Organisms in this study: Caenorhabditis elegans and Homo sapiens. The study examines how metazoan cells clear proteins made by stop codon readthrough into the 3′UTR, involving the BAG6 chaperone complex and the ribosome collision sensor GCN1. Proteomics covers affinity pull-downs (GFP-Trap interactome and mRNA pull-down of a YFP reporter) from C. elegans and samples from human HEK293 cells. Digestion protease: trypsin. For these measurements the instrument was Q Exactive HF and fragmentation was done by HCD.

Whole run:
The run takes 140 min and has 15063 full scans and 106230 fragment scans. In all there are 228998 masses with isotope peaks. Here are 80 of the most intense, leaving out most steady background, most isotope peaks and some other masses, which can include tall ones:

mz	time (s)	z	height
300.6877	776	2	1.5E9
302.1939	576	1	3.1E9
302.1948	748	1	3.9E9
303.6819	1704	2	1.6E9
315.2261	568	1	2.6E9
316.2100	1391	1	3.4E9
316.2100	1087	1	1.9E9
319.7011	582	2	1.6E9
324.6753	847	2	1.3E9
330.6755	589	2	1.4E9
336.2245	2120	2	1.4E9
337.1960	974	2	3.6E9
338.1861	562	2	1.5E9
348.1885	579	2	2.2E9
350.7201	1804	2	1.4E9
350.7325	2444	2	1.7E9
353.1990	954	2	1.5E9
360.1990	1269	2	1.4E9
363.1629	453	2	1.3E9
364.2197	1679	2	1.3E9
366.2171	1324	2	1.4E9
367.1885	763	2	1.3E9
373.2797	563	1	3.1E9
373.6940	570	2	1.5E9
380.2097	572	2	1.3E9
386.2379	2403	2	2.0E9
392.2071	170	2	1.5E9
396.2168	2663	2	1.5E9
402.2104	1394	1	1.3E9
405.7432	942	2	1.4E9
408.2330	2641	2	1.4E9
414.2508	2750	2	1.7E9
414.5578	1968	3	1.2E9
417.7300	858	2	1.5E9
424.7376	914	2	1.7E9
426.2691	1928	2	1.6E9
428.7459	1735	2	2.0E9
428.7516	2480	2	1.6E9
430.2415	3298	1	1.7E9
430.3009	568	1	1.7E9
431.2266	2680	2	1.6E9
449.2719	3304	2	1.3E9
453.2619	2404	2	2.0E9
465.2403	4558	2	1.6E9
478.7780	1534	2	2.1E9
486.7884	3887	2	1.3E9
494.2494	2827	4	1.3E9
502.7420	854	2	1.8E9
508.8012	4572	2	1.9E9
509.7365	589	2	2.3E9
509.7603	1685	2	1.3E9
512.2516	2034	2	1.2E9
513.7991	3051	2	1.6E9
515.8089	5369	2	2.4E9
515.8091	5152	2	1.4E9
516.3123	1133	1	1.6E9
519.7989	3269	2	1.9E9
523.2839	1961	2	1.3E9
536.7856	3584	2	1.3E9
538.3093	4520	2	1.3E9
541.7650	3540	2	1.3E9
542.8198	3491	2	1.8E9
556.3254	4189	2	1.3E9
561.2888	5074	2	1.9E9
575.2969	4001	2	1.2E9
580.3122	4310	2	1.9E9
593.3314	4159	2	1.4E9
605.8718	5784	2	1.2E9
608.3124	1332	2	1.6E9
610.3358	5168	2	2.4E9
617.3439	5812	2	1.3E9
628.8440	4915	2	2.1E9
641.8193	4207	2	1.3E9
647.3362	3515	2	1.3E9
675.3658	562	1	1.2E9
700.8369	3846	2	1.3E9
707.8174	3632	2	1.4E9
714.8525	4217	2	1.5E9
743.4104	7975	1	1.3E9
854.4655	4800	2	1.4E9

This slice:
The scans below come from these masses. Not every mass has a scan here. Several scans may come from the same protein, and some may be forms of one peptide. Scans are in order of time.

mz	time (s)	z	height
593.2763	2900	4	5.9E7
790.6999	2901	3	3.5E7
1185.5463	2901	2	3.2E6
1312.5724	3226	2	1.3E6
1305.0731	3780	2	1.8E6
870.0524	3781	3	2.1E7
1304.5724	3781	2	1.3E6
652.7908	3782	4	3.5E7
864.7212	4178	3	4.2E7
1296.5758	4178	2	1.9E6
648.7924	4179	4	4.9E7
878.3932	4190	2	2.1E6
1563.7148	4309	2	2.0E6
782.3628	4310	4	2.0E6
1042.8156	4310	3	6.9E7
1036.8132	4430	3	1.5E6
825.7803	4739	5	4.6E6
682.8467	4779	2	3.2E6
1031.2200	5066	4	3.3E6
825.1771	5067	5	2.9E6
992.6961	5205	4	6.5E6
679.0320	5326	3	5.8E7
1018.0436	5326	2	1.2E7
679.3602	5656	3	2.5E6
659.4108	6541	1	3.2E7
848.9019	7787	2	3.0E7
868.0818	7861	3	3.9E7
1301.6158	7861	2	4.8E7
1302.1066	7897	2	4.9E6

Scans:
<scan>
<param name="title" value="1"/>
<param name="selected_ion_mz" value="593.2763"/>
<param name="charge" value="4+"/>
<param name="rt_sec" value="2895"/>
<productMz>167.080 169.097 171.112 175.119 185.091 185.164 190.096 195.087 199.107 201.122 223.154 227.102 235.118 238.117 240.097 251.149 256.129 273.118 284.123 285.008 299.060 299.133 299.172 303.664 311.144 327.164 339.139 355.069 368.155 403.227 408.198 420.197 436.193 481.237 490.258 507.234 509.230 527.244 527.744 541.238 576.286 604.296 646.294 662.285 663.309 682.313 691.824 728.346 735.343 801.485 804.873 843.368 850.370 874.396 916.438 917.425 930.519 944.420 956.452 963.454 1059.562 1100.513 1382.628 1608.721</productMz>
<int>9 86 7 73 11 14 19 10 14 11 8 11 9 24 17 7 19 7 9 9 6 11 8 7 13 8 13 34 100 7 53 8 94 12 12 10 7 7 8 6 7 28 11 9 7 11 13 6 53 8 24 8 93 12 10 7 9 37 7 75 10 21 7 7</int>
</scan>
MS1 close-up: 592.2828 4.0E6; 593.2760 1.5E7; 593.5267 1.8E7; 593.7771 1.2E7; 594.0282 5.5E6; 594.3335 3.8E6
Best match: ASPAPGSGHPEGPGAHLDMNSLDR, probability 99%
Peak identities:
175.12: y1
403.23: y3
490.26: y4
604.30: y5
735.34: y6
850.37: y7
963.45: y8
1100.51: y9
663.31: y12(2+)
1382.63: y13
691.82: y13(2+)
1608.72: y15
804.87: y15(2+)
256.13: b3
327.16: b4
481.24: b6
273.12: y2-NH3
238.12: b3-H2O
299.17: a4
284.12: int(PEG)
299.13: int(PGSG)
339.14: int(GSGH)
436.19: int(PGSGH)
509.23: int(PEGPGA)

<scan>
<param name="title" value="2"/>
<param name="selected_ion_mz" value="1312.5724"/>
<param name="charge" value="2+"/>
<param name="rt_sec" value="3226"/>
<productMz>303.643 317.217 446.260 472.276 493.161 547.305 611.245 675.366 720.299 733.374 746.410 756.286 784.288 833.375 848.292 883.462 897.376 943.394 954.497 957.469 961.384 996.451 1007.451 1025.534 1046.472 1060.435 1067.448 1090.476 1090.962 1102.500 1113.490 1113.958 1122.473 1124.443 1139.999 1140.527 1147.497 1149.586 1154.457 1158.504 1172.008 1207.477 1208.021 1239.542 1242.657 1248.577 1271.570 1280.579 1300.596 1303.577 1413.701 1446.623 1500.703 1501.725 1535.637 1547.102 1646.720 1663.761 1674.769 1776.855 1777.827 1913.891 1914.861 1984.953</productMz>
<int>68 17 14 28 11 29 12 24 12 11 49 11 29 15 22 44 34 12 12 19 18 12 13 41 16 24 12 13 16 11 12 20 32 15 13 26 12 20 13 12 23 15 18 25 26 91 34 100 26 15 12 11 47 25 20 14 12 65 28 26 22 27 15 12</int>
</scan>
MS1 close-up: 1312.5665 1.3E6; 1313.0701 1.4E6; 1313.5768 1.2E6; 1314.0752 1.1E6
Best match: SEM(+15.99)EM(+15.99)AHLYSLC(+57.02)DAAHAQTEVAK, probability 99%
Peak identities:
317.22: y3
446.26: y4
547.31: y5
675.37: y6
746.41: y7
883.46: y8
954.50: y9
1025.53: y10
1300.60: y12
1413.70: y13
1500.70: y14
1663.76: y15
1776.86: y16
1913.89: y17
957.47: y17(2+)
1984.95: y18
493.16: b4
848.29: b7
961.38: b8
1124.44: b9
1154.46: b20(2+)
1239.54: b22(2+)
1646.72: y15-NH3
784.29: b7-CH4SO
897.38: b8-CH4SO
1060.44: b9-CH4SO
1280.58: precursor-CH4SO(2+)
1303.58: precursor-H2O(2+)

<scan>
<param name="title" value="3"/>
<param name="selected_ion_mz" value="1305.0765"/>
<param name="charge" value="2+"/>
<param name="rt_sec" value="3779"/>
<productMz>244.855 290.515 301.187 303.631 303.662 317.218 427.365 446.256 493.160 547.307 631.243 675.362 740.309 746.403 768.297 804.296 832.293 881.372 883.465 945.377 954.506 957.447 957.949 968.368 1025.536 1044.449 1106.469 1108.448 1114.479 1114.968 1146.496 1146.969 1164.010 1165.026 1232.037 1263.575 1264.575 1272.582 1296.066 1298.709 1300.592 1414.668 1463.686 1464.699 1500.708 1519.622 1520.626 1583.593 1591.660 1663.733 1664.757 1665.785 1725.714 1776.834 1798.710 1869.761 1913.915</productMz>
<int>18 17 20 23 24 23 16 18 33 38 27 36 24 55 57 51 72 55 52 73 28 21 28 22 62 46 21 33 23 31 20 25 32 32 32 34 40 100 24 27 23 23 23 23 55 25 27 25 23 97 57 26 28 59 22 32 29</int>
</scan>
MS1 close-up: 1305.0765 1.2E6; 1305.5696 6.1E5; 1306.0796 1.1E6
Best match: SEM(+15.99)EMAHLYSLC(+57.02)DAAHAQTEVAK at M+1, probability 95%
Peak identities:
317.22: y3
446.26: y4
547.31: y5
675.36: y6
746.40: y7
883.47: y8
954.51: y9
1025.54: y10
1300.59: y12
1500.71: y14
1776.83: y16
1913.92: y17
493.16: b4
832.29: b7
945.38: b8
1108.45: b9
768.30: b7-CH4SO
1044.45: b9-CH4SO
1519.62: b13-CH4SO
804.30: a7
1272.58: precursor-CH4SO(2+)
1296.07: precursor-NH3(2+)
1520.63: b13-CH4SO 13C

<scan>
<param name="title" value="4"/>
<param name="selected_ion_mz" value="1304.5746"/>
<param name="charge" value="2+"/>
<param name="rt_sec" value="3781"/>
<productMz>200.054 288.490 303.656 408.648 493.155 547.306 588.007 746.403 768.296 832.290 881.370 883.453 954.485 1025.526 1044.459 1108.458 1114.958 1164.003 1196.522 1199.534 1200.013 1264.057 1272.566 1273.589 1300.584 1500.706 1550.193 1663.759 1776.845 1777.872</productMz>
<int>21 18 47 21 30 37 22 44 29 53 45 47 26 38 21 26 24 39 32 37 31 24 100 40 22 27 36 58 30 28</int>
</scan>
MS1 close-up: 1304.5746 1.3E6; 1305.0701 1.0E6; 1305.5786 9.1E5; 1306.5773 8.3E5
Against scan 2, this peptide measures about 16.00 Da lighter. Shared peaks include scan 2's y7, y8, y9, y10, y12, y14, y15 and y16. Moved by the same mass: scan 2's b7 to 832.29, b9 to 1108.46.
Best match: SEM(+15.99)EMAHLYSLC(+57.02)DAAHAQTEVAK, probability 95% or SEMEM(+15.99)AHLYSLC(+57.02)DAAHAQTEVAK, probability 5%
Peak identities for the leading candidate:
547.31: y5
746.40: y7
883.45: y8
954.49: y9
1025.53: y10
1300.58: y12
1500.71: y14
1663.76: y15
1776.85: y16
1196.52: y21(2+)
493.16: b4
832.29: b7
1108.46: b9
768.30: b7-CH4SO
881.37: b8-CH4SO
1272.57: precursor-CH4SO(2+)

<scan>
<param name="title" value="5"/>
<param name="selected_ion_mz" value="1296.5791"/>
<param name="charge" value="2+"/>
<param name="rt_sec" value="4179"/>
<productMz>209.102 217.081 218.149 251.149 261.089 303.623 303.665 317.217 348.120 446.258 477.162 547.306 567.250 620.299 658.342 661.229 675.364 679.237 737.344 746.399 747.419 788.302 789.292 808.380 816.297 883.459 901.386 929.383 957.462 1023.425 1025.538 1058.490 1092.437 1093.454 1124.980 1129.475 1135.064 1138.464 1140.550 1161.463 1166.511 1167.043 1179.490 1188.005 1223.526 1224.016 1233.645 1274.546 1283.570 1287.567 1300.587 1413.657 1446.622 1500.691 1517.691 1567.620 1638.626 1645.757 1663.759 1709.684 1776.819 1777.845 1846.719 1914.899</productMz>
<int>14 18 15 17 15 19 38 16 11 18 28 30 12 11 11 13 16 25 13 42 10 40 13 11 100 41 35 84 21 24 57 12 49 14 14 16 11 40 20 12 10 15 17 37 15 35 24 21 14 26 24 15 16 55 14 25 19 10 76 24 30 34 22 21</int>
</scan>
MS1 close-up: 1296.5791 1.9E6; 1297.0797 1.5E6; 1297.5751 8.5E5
Relative to scan 4, this peptide measures about 15.99 Da lighter. Shared peaks include that scan's y5, y7, y8, y10, y12, y14, y15 and y16. Moved by the same mass: that scan's b4 to 477.16, b7 to 816.30.
Best match: SEMEMAHLYSLC(+57.02)DAAHAQTEVAK, probability 99%
Peak identities:
218.15: y2
317.22: y3
446.26: y4
547.31: y5
675.36: y6
746.40: y7
883.46: y8
1025.54: y10
1140.55: y11
1300.59: y12
1413.66: y13
1500.69: y14
1663.76: y15
1776.82: y16
957.46: y17(2+)
1058.49: y19(2+)
217.08: b2
348.12: b3
477.16: b4
679.24: b6
816.30: b7
929.38: b8
1092.44: b9
1179.49: b10
1567.62: b13
1638.63: b14
1709.68: b15
1846.72: b16
1023.43: b18(2+)
1138.46: b20(2+)
1188.01: b21(2+)
1223.53: b22(2+)
658.34: y6-NH3
1283.57: y12-NH3
1645.76: y15-H2O
661.23: b6-H2O
1161.46: b10-H2O
1274.55: b11-H2O
1129.48: b20-H2O(2+)
788.30: a7
901.39: a8
1287.57: precursor-H2O(2+)
209.10: int(AH)
251.15: int(HL)
261.09: int(EM)

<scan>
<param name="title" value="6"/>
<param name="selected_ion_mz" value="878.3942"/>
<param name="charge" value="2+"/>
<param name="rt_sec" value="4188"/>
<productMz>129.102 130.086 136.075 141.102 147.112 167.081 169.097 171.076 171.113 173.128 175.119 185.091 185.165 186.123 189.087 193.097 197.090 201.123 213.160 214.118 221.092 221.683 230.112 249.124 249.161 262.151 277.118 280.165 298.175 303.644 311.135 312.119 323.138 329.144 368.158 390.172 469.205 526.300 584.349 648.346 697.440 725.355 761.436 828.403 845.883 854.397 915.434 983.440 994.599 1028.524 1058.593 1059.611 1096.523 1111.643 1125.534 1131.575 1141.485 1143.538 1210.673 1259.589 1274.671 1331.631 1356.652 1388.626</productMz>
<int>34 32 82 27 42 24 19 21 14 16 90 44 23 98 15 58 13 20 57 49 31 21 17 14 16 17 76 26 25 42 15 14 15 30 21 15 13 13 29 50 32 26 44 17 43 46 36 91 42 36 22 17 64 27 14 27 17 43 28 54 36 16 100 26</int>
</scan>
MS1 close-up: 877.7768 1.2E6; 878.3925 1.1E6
Best match: GYFEYIEENK(+58.01)YSR, probability 70%
Peak identities:
175.12: y1
262.15: y2
725.36: y5
854.40: y6
983.44: y7
1096.52: y8
1259.59: y9
1388.63: y10
221.09: b2
368.16: b3
193.10: a2
136.08: imm(Y)

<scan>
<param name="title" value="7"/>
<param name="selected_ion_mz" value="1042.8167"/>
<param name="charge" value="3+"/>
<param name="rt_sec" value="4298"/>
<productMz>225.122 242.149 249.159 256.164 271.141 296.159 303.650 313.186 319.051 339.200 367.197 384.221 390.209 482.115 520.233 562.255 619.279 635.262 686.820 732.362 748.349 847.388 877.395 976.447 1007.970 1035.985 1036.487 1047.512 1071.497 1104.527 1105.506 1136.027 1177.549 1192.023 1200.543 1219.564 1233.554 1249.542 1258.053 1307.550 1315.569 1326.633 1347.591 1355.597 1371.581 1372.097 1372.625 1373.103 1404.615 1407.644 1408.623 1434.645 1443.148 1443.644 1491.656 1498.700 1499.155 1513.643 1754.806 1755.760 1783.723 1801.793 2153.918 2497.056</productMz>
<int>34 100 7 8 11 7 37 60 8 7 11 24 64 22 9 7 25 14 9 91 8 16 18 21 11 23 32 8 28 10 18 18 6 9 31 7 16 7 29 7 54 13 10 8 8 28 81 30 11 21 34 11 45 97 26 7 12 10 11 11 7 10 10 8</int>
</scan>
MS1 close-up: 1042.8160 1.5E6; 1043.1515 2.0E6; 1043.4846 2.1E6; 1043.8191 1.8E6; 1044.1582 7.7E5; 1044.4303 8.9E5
Best match: LQAALDDEEAGGRPAMEPGNGSLDLGGDSAGR, probability 99%
Peak identities:
390.21: y4
562.26: y6
619.28: y7
732.36: y8
847.39: y9
1047.51: y11
1104.53: y12
1372.63: y15
686.82: y15(2+)
1035.99: y22(2+)
1071.50: y23(2+)
1136.03: y24(2+)
1200.54: y25(2+)
1258.05: y26(2+)
1315.57: y27(2+)
1372.10: y28(2+)
1407.64: y29(2+)
1443.15: y30(2+)
242.15: b2
313.19: b3
384.22: b4
1326.63: b13
1754.81: b17
1355.60: y15-NH3
1192.02: y25-NH3(2+)
2497.06: y26-H2O
1249.54: y26-NH3(2+)
1434.65: y30-NH3(2+)
225.12: b2-NH3
296.16: b3-NH3
367.20: b4-NH3
256.16: int(AAL)
271.14: int(QAA)
1036.49: y22(2+) 13C
1443.64: y30(2+) 13C

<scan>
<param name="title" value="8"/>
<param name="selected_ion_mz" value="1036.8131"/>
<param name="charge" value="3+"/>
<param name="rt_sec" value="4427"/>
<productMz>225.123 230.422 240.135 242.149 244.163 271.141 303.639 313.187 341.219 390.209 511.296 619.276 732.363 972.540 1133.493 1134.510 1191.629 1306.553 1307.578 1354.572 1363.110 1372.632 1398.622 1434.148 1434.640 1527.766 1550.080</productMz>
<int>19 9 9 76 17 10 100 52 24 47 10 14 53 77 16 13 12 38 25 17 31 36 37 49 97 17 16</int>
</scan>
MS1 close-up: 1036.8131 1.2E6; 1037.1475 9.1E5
Best match: LQAALDD(-18.01)EEAGGRPAMEPGNGSLDLGGDSAGR, probability 15% or LQAALD(-18.01)DEEAGGRPAMEPGNGSLDLGGDSAGR, probability 15%
Peak identities for the leading candidate:
390.21: y4
619.28: y7
732.36: y8
1372.63: y15
1306.55: y27(2+)
1363.11: y28(2+)
1398.62: y29(2+)
1434.15: y30(2+)
242.15: b2
313.19: b3
1354.57: y28-NH3(2+)
225.12: b2-NH3
1134.51: b12-H2O
271.14: int(QAA)
1434.64: y30(2+) 13C

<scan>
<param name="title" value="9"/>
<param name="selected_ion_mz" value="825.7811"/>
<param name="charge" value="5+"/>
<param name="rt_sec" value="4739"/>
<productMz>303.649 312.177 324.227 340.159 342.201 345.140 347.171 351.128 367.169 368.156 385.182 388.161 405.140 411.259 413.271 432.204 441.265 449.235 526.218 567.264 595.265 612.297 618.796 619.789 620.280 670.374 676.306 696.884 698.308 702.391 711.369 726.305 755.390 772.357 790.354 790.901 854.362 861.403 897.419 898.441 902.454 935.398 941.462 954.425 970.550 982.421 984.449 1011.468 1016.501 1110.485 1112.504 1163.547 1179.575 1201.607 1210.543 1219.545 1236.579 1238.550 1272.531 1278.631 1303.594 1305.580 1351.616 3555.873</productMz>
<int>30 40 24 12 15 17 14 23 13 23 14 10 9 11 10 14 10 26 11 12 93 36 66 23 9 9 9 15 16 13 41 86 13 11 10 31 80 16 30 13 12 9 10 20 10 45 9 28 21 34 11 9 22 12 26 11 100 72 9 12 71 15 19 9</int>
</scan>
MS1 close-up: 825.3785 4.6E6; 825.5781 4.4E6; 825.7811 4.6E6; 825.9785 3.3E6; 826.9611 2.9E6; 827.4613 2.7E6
Best match: RGSMYMQQQQPLLSTQDFNM(+15.99)AADIDPQNADVYHHR at M+3, probability 95%
Peak identities:
312.18: y2
449.24: y3
612.30: y4
711.37: y5
897.42: y7
1011.47: y8
1236.58: y10
618.80: y10(2+)
1351.62: y11
676.31: y11(2+)
790.35: y13(2+)
861.40: y15(2+)
1303.59: y33(3+)
432.20: b4
595.27: b5
726.31: b6
854.36: b7
982.42: b8
1110.49: b9
1238.55: b10
1219.55: y10-NH3
1272.53: y22-NH3(2+)
698.31: a6
954.43: a8
1210.54: a10
324.23: int(PLL)
340.16: int(PQN)
345.14: int(TQD)
385.18: int(QQQ)
388.16: int(MQQ)
405.14: int(M(+15.99)AAD)
411.26: int(PLLS)

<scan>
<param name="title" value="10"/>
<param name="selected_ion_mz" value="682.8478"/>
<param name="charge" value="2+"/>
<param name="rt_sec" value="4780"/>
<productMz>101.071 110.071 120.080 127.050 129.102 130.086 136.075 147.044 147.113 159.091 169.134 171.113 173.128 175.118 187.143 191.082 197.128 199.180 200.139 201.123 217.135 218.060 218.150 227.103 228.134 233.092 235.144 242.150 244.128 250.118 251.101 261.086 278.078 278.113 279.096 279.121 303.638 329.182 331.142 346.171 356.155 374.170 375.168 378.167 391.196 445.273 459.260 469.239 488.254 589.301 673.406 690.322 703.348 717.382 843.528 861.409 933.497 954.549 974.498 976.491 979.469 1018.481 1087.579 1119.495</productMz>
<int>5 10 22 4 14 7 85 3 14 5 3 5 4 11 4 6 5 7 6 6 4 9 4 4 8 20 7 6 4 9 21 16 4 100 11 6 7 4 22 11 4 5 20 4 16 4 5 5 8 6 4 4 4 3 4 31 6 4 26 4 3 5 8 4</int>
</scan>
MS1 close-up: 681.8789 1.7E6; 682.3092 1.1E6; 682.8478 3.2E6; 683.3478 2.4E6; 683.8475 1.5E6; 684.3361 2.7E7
Best match: YNILGTNTIMD(-18.01)K, probability 90%
Peak identities:
147.11: y1
244.13: y2
375.17: y3
488.25: y4
589.30: y5
703.35: y6
861.41: y8
974.50: y9
1087.58: y10
278.11: b2
391.20: b3
129.10: y1-H2O
130.09: y1-NH3
227.10: y2-NH3
261.09: b2-NH3
374.17: b3-NH3
250.12: a2
171.11: int(LG)
200.14: int(NI-CO)
228.13: int(NI)
329.18: int(NTI)
136.08: imm(Y)

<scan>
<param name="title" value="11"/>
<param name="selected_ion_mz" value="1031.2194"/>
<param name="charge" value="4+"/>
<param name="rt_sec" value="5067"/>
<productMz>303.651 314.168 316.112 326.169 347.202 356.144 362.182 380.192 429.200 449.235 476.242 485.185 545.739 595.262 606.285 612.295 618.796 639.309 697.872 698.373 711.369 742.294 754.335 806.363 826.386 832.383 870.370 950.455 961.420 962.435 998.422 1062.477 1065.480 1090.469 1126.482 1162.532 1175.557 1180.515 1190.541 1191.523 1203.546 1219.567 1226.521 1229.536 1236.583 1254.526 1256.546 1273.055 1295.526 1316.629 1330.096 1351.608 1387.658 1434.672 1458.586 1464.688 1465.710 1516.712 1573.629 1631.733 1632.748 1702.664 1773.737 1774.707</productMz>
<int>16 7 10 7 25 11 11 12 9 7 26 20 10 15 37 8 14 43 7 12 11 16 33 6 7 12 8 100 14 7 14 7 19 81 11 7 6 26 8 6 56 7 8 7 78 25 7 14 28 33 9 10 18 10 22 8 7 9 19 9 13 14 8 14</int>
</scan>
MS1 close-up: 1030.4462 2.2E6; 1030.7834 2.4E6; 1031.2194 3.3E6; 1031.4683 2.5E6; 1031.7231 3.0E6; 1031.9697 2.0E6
Best match: RGSMYM(+15.99)QQQQPLLSTQDFNMAADIDPQNADVYHHR, probability 85% or RGSM(+15.99)YMQQQQPLLSTQDFNMAADIDPQNADVYHHR, probability 5%
Peak identities for the leading candidate:
449.24: y3
612.30: y4
711.37: y5
826.39: y6
1236.58: y10
618.80: y10(2+)
1229.54: y21(2+)
1273.06: y22(2+)
1434.67: y25(2+)
595.26: b5
742.29: b6
870.37: b7
998.42: b8
1126.48: b9
1254.53: b10
1351.61: b11
1464.69: b12
1219.57: y10-NH3
1632.75: y14-H2O
806.36: b7-CH4SO
1062.48: b9-CH4SO
1190.54: b10-CH4SO
326.17: int(IDP)

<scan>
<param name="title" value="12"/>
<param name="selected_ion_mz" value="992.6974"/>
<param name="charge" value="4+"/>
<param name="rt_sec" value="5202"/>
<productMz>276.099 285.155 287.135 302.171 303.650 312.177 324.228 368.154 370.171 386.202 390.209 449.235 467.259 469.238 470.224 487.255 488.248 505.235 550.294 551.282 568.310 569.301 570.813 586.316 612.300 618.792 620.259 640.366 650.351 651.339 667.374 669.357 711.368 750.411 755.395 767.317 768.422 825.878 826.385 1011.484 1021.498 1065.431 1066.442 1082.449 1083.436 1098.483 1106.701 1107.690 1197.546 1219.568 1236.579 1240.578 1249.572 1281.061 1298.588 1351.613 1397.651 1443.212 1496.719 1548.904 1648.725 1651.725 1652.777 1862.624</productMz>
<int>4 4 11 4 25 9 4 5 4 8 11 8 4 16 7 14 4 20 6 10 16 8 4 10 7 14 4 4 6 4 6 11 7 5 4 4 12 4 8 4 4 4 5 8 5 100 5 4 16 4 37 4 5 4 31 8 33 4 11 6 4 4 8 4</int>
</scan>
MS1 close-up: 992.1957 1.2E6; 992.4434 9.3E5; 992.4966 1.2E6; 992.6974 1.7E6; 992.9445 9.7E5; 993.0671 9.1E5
Best match: GSMYMQQQQPLLSTQDFNM(+15.99)AADIDPQNADVYHHR at M+2, probability 85%
Peak identities:
312.18: y2
449.24: y3
612.30: y4
711.37: y5
826.39: y6
1011.48: y8
1236.58: y10
618.79: y10(2+)
1351.61: y11
825.88: y14(2+)
1281.06: y22(2+)
276.10: b3
1082.45: b9
1219.57: y10-NH3
1065.43: b9-NH3
302.17: int(LST)
324.23: int(PLL)
467.26: int(QQPL)
640.37: int(PLLSTQ)
1066.44: b9-NH3 13C

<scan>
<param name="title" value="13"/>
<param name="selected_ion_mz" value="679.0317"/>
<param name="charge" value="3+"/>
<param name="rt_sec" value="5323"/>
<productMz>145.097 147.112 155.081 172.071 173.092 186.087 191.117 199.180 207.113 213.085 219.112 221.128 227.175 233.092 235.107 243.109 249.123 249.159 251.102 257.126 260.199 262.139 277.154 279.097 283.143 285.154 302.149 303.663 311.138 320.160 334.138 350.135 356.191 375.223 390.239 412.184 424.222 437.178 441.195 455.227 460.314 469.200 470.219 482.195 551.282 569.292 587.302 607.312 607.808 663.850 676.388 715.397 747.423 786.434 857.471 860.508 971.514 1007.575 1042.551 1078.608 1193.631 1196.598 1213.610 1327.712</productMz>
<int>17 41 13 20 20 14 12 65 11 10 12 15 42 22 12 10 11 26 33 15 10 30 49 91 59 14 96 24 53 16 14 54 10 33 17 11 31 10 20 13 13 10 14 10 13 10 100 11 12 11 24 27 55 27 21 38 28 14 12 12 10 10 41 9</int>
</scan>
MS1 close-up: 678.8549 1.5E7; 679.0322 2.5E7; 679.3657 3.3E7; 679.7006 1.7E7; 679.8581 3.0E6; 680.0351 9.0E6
Best match: ATFYLLIGNANAAKPDLDK, probability 99%
Peak identities:
147.11: y1
262.14: y2
375.22: y3
587.30: y5
715.40: y6
786.43: y7
857.47: y8
971.51: y9
1042.55: y10
1213.61: y12
607.31: y12(2+)
663.85: y13(2+)
173.09: b2
320.16: b3
569.29: y5-H2O
1196.60: y12-NH3
155.08: b2-H2O
302.15: b3-H2O
145.10: a2
243.11: int(GNA)
257.13: int(ANA)
285.15: int(IGN)
356.19: int(IGNA)
390.24: int(YLL)
412.18: int(TFY)
424.22: int(FYL)
441.20: int(PDLD)
Probable co-eluting peptide: YDAFLASESLIK, 2+, precursor 678.85. Ions: y2 260.20, b2 279.10, b3 350.14, y4 460.31, y6 676.39, y7 747.42, y8 860.51, y9 1007.58, y10 1078.61, y11 1193.63

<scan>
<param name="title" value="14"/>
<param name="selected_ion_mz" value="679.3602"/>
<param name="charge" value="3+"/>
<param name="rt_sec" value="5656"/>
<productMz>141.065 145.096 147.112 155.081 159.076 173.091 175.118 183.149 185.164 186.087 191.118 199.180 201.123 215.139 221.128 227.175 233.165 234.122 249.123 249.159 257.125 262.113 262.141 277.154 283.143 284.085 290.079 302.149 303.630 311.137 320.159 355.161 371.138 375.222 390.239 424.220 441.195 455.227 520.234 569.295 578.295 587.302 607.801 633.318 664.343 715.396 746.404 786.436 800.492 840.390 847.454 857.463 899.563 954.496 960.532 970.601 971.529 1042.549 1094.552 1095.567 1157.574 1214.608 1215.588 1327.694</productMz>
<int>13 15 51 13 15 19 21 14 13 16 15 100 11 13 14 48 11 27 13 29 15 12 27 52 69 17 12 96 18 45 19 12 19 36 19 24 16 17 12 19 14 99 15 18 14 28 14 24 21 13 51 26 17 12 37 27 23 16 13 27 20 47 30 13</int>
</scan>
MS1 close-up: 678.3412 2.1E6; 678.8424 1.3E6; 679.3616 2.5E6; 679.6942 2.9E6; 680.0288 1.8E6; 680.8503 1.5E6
Compared with scan 13, the neutral mass is about 0.99 Da heavier. The peaks in common include that scan's y1, y2, y3, y5, y6, y7, y8 and y10. Moved by the same mass, divided by the ion's charge: that scan's y12 to 1214.61, y12(2+) to 607.80, y13(2+) to 664.34.
Best match: ATFYLLIGN(+0.98)ANAAKPDLDK, probability 98%
Peak identities:
147.11: y1
262.14: y2
375.22: y3
587.30: y5
715.40: y6
786.44: y7
857.46: y8
1042.55: y10
1157.57: y11
1214.61: y12
607.80: y12(2+)
1327.69: y13
664.34: y13(2+)
173.09: b2
320.16: b3
569.30: y5-H2O
954.50: y9-NH3
155.08: b2-H2O
302.15: b3-H2O
578.30: b5-H2O
145.10: a2
257.13: int(ANA)
390.24: int(YLL)
424.22: int(FYL)
441.20: int(PDLD)

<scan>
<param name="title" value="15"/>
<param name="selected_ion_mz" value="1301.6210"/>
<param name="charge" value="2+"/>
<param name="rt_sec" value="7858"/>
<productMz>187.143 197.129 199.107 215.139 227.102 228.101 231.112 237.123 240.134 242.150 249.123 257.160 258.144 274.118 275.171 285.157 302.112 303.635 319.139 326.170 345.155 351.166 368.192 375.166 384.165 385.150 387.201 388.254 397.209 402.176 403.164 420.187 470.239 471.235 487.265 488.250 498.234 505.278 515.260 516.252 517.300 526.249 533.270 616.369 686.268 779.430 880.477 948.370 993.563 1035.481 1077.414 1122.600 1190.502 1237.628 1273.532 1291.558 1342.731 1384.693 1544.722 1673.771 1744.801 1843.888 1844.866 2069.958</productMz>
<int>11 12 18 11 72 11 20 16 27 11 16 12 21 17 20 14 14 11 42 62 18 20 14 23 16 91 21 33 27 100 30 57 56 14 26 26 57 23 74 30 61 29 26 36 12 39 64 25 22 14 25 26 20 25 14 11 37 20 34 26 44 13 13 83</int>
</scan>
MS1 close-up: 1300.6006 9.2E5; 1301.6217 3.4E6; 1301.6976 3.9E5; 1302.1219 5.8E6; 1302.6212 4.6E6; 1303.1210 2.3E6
Best match: GNFTLPEVAEC(+57.02)FDEITYVELQK, probability 99%
Peak identities:
275.17: y2
388.25: y3
517.30: y4
616.37: y5
779.43: y6
880.48: y7
993.56: y8
1122.60: y9
1237.63: y10
1384.69: y11
1544.72: y12
1673.77: y13
1744.80: y14
1843.89: y15
2069.96: y17
1035.48: y17(2+)
319.14: b3
420.19: b4
533.27: b5
257.16: y2-H2O
258.14: y2-NH3
302.11: b3-NH3
402.18: b4-H2O
403.16: b4-NH3
515.26: b5-H2O
516.25: b5-NH3
505.28: a5
187.14: int(TL-CO)
197.13: int(TL-H2O)
199.11: int(PE-CO)
215.14: int(TL)
227.10: int(PE)
231.11: int(FT-H2O)
242.15: int(LQ)
249.12: int(FT)
326.17: int(PEV)
397.21: int(PEVA)
526.25: int(PEVAE)

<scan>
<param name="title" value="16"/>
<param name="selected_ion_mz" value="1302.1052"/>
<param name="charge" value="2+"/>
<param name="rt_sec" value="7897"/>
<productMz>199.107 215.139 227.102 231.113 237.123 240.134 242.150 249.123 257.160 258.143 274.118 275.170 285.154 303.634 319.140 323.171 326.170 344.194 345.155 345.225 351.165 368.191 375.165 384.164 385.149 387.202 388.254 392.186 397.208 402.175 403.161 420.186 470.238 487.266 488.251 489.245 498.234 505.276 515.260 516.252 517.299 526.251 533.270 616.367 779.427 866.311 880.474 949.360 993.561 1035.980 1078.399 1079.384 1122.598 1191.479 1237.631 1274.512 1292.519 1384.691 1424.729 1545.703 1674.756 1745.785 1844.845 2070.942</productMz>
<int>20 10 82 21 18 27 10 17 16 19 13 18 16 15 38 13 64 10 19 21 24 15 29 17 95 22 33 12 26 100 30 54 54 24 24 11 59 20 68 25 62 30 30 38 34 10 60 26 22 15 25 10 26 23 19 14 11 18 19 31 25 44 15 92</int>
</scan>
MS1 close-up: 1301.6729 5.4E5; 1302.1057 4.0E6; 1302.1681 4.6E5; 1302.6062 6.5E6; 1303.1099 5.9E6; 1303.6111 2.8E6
Best match: none found

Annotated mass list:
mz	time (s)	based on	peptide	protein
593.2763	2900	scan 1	ASPAPGSGHPEGPGAHLDMNSLDR	TOMM70
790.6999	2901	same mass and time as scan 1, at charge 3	ASPAPGSGHPEGPGAHLDMNSLDR	TOMM70
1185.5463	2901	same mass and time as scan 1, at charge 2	ASPAPGSGHPEGPGAHLDMNSLDR	TOMM70
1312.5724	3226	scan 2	SEM(+15.99)EM(+15.99)AHLYSLC(+57.02)DAAHAQTEVAK	TOMM70
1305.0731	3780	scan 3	SEM(+15.99)EMAHLYSLC(+57.02)DAAHAQTEVAK at M+1	TOMM70
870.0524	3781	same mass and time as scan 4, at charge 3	SEM(+15.99)EMAHLYSLC(+57.02)DAAHAQTEVAK (site uncertain)	TOMM70
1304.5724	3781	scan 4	SEM(+15.99)EMAHLYSLC(+57.02)DAAHAQTEVAK (site uncertain)	TOMM70
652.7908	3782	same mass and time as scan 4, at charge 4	SEM(+15.99)EMAHLYSLC(+57.02)DAAHAQTEVAK (site uncertain)	TOMM70
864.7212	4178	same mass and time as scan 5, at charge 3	SEMEMAHLYSLC(+57.02)DAAHAQTEVAK	TOMM70
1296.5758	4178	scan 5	SEMEMAHLYSLC(+57.02)DAAHAQTEVAK	TOMM70
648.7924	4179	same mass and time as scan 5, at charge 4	SEMEMAHLYSLC(+57.02)DAAHAQTEVAK	TOMM70
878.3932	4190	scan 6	GYFEYIEENK(+58.01)YSR (uncertain)	HNRNPU, if the peptide is right
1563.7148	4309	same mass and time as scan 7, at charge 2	LQAALDDEEAGGRPAMEPGNGSLDLGGDSAGR	HNRNPU
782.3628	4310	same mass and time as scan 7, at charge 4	LQAALDDEEAGGRPAMEPGNGSLDLGGDSAGR	HNRNPU
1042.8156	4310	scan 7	LQAALDDEEAGGRPAMEPGNGSLDLGGDSAGR	HNRNPU
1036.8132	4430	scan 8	LQAALDD(-18.01)EEAGGRPAMEPGNGSLDLGGDSAGR (only a guess)	HNRNPU, if the peptide is right
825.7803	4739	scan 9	RGSMYMQQQQPLLSTQDFNM(+15.99)AADIDPQNADVYHHR at M+3	TOMM70
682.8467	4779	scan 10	YNILGTNTIMD(-18.01)K	HNRNPU
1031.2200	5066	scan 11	RGSMYM(+15.99)QQQQPLLSTQDFNMAADIDPQNADVYHHR (site uncertain)	TOMM70
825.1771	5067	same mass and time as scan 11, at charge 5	RGSMYM(+15.99)QQQQPLLSTQDFNMAADIDPQNADVYHHR (site uncertain)	TOMM70
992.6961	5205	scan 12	GSMYMQQQQPLLSTQDFNM(+15.99)AADIDPQNADVYHHR at M+2	TOMM70
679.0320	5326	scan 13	ATFYLLIGNANAAKPDLDK	TOMM70
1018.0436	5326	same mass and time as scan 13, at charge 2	ATFYLLIGNANAAKPDLDK	TOMM70
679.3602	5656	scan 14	ATFYLLIGN(+0.98)ANAAKPDLDK	TOMM70
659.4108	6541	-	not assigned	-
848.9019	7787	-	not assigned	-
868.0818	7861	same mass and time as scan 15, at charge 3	GNFTLPEVAEC(+57.02)FDEITYVELQK	HNRNPU
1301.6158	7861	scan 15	GNFTLPEVAEC(+57.02)FDEITYVELQK	HNRNPU
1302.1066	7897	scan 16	not assigned	-

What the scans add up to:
- Scans 1, 2, 3, 4, 5, 9, 11, 12, 13 and 14: 5 peptides of Mitochondrial import receptor subunit TOM70 (TOMM70, O94826, Homo sapiens). These scans cover residues 90-113, 336-354, 373-407 and 577-599 of its 608 residues.
- Scans 7, 10 and 15: 3 peptides of Heterogeneous nuclear ribonucleoprotein U (HNRNPU, Q00839, Homo sapiens). These scans cover residues 38-69, 525-536 and 638-659 of its 825 residues. Scans 6 and 8 may belong here too.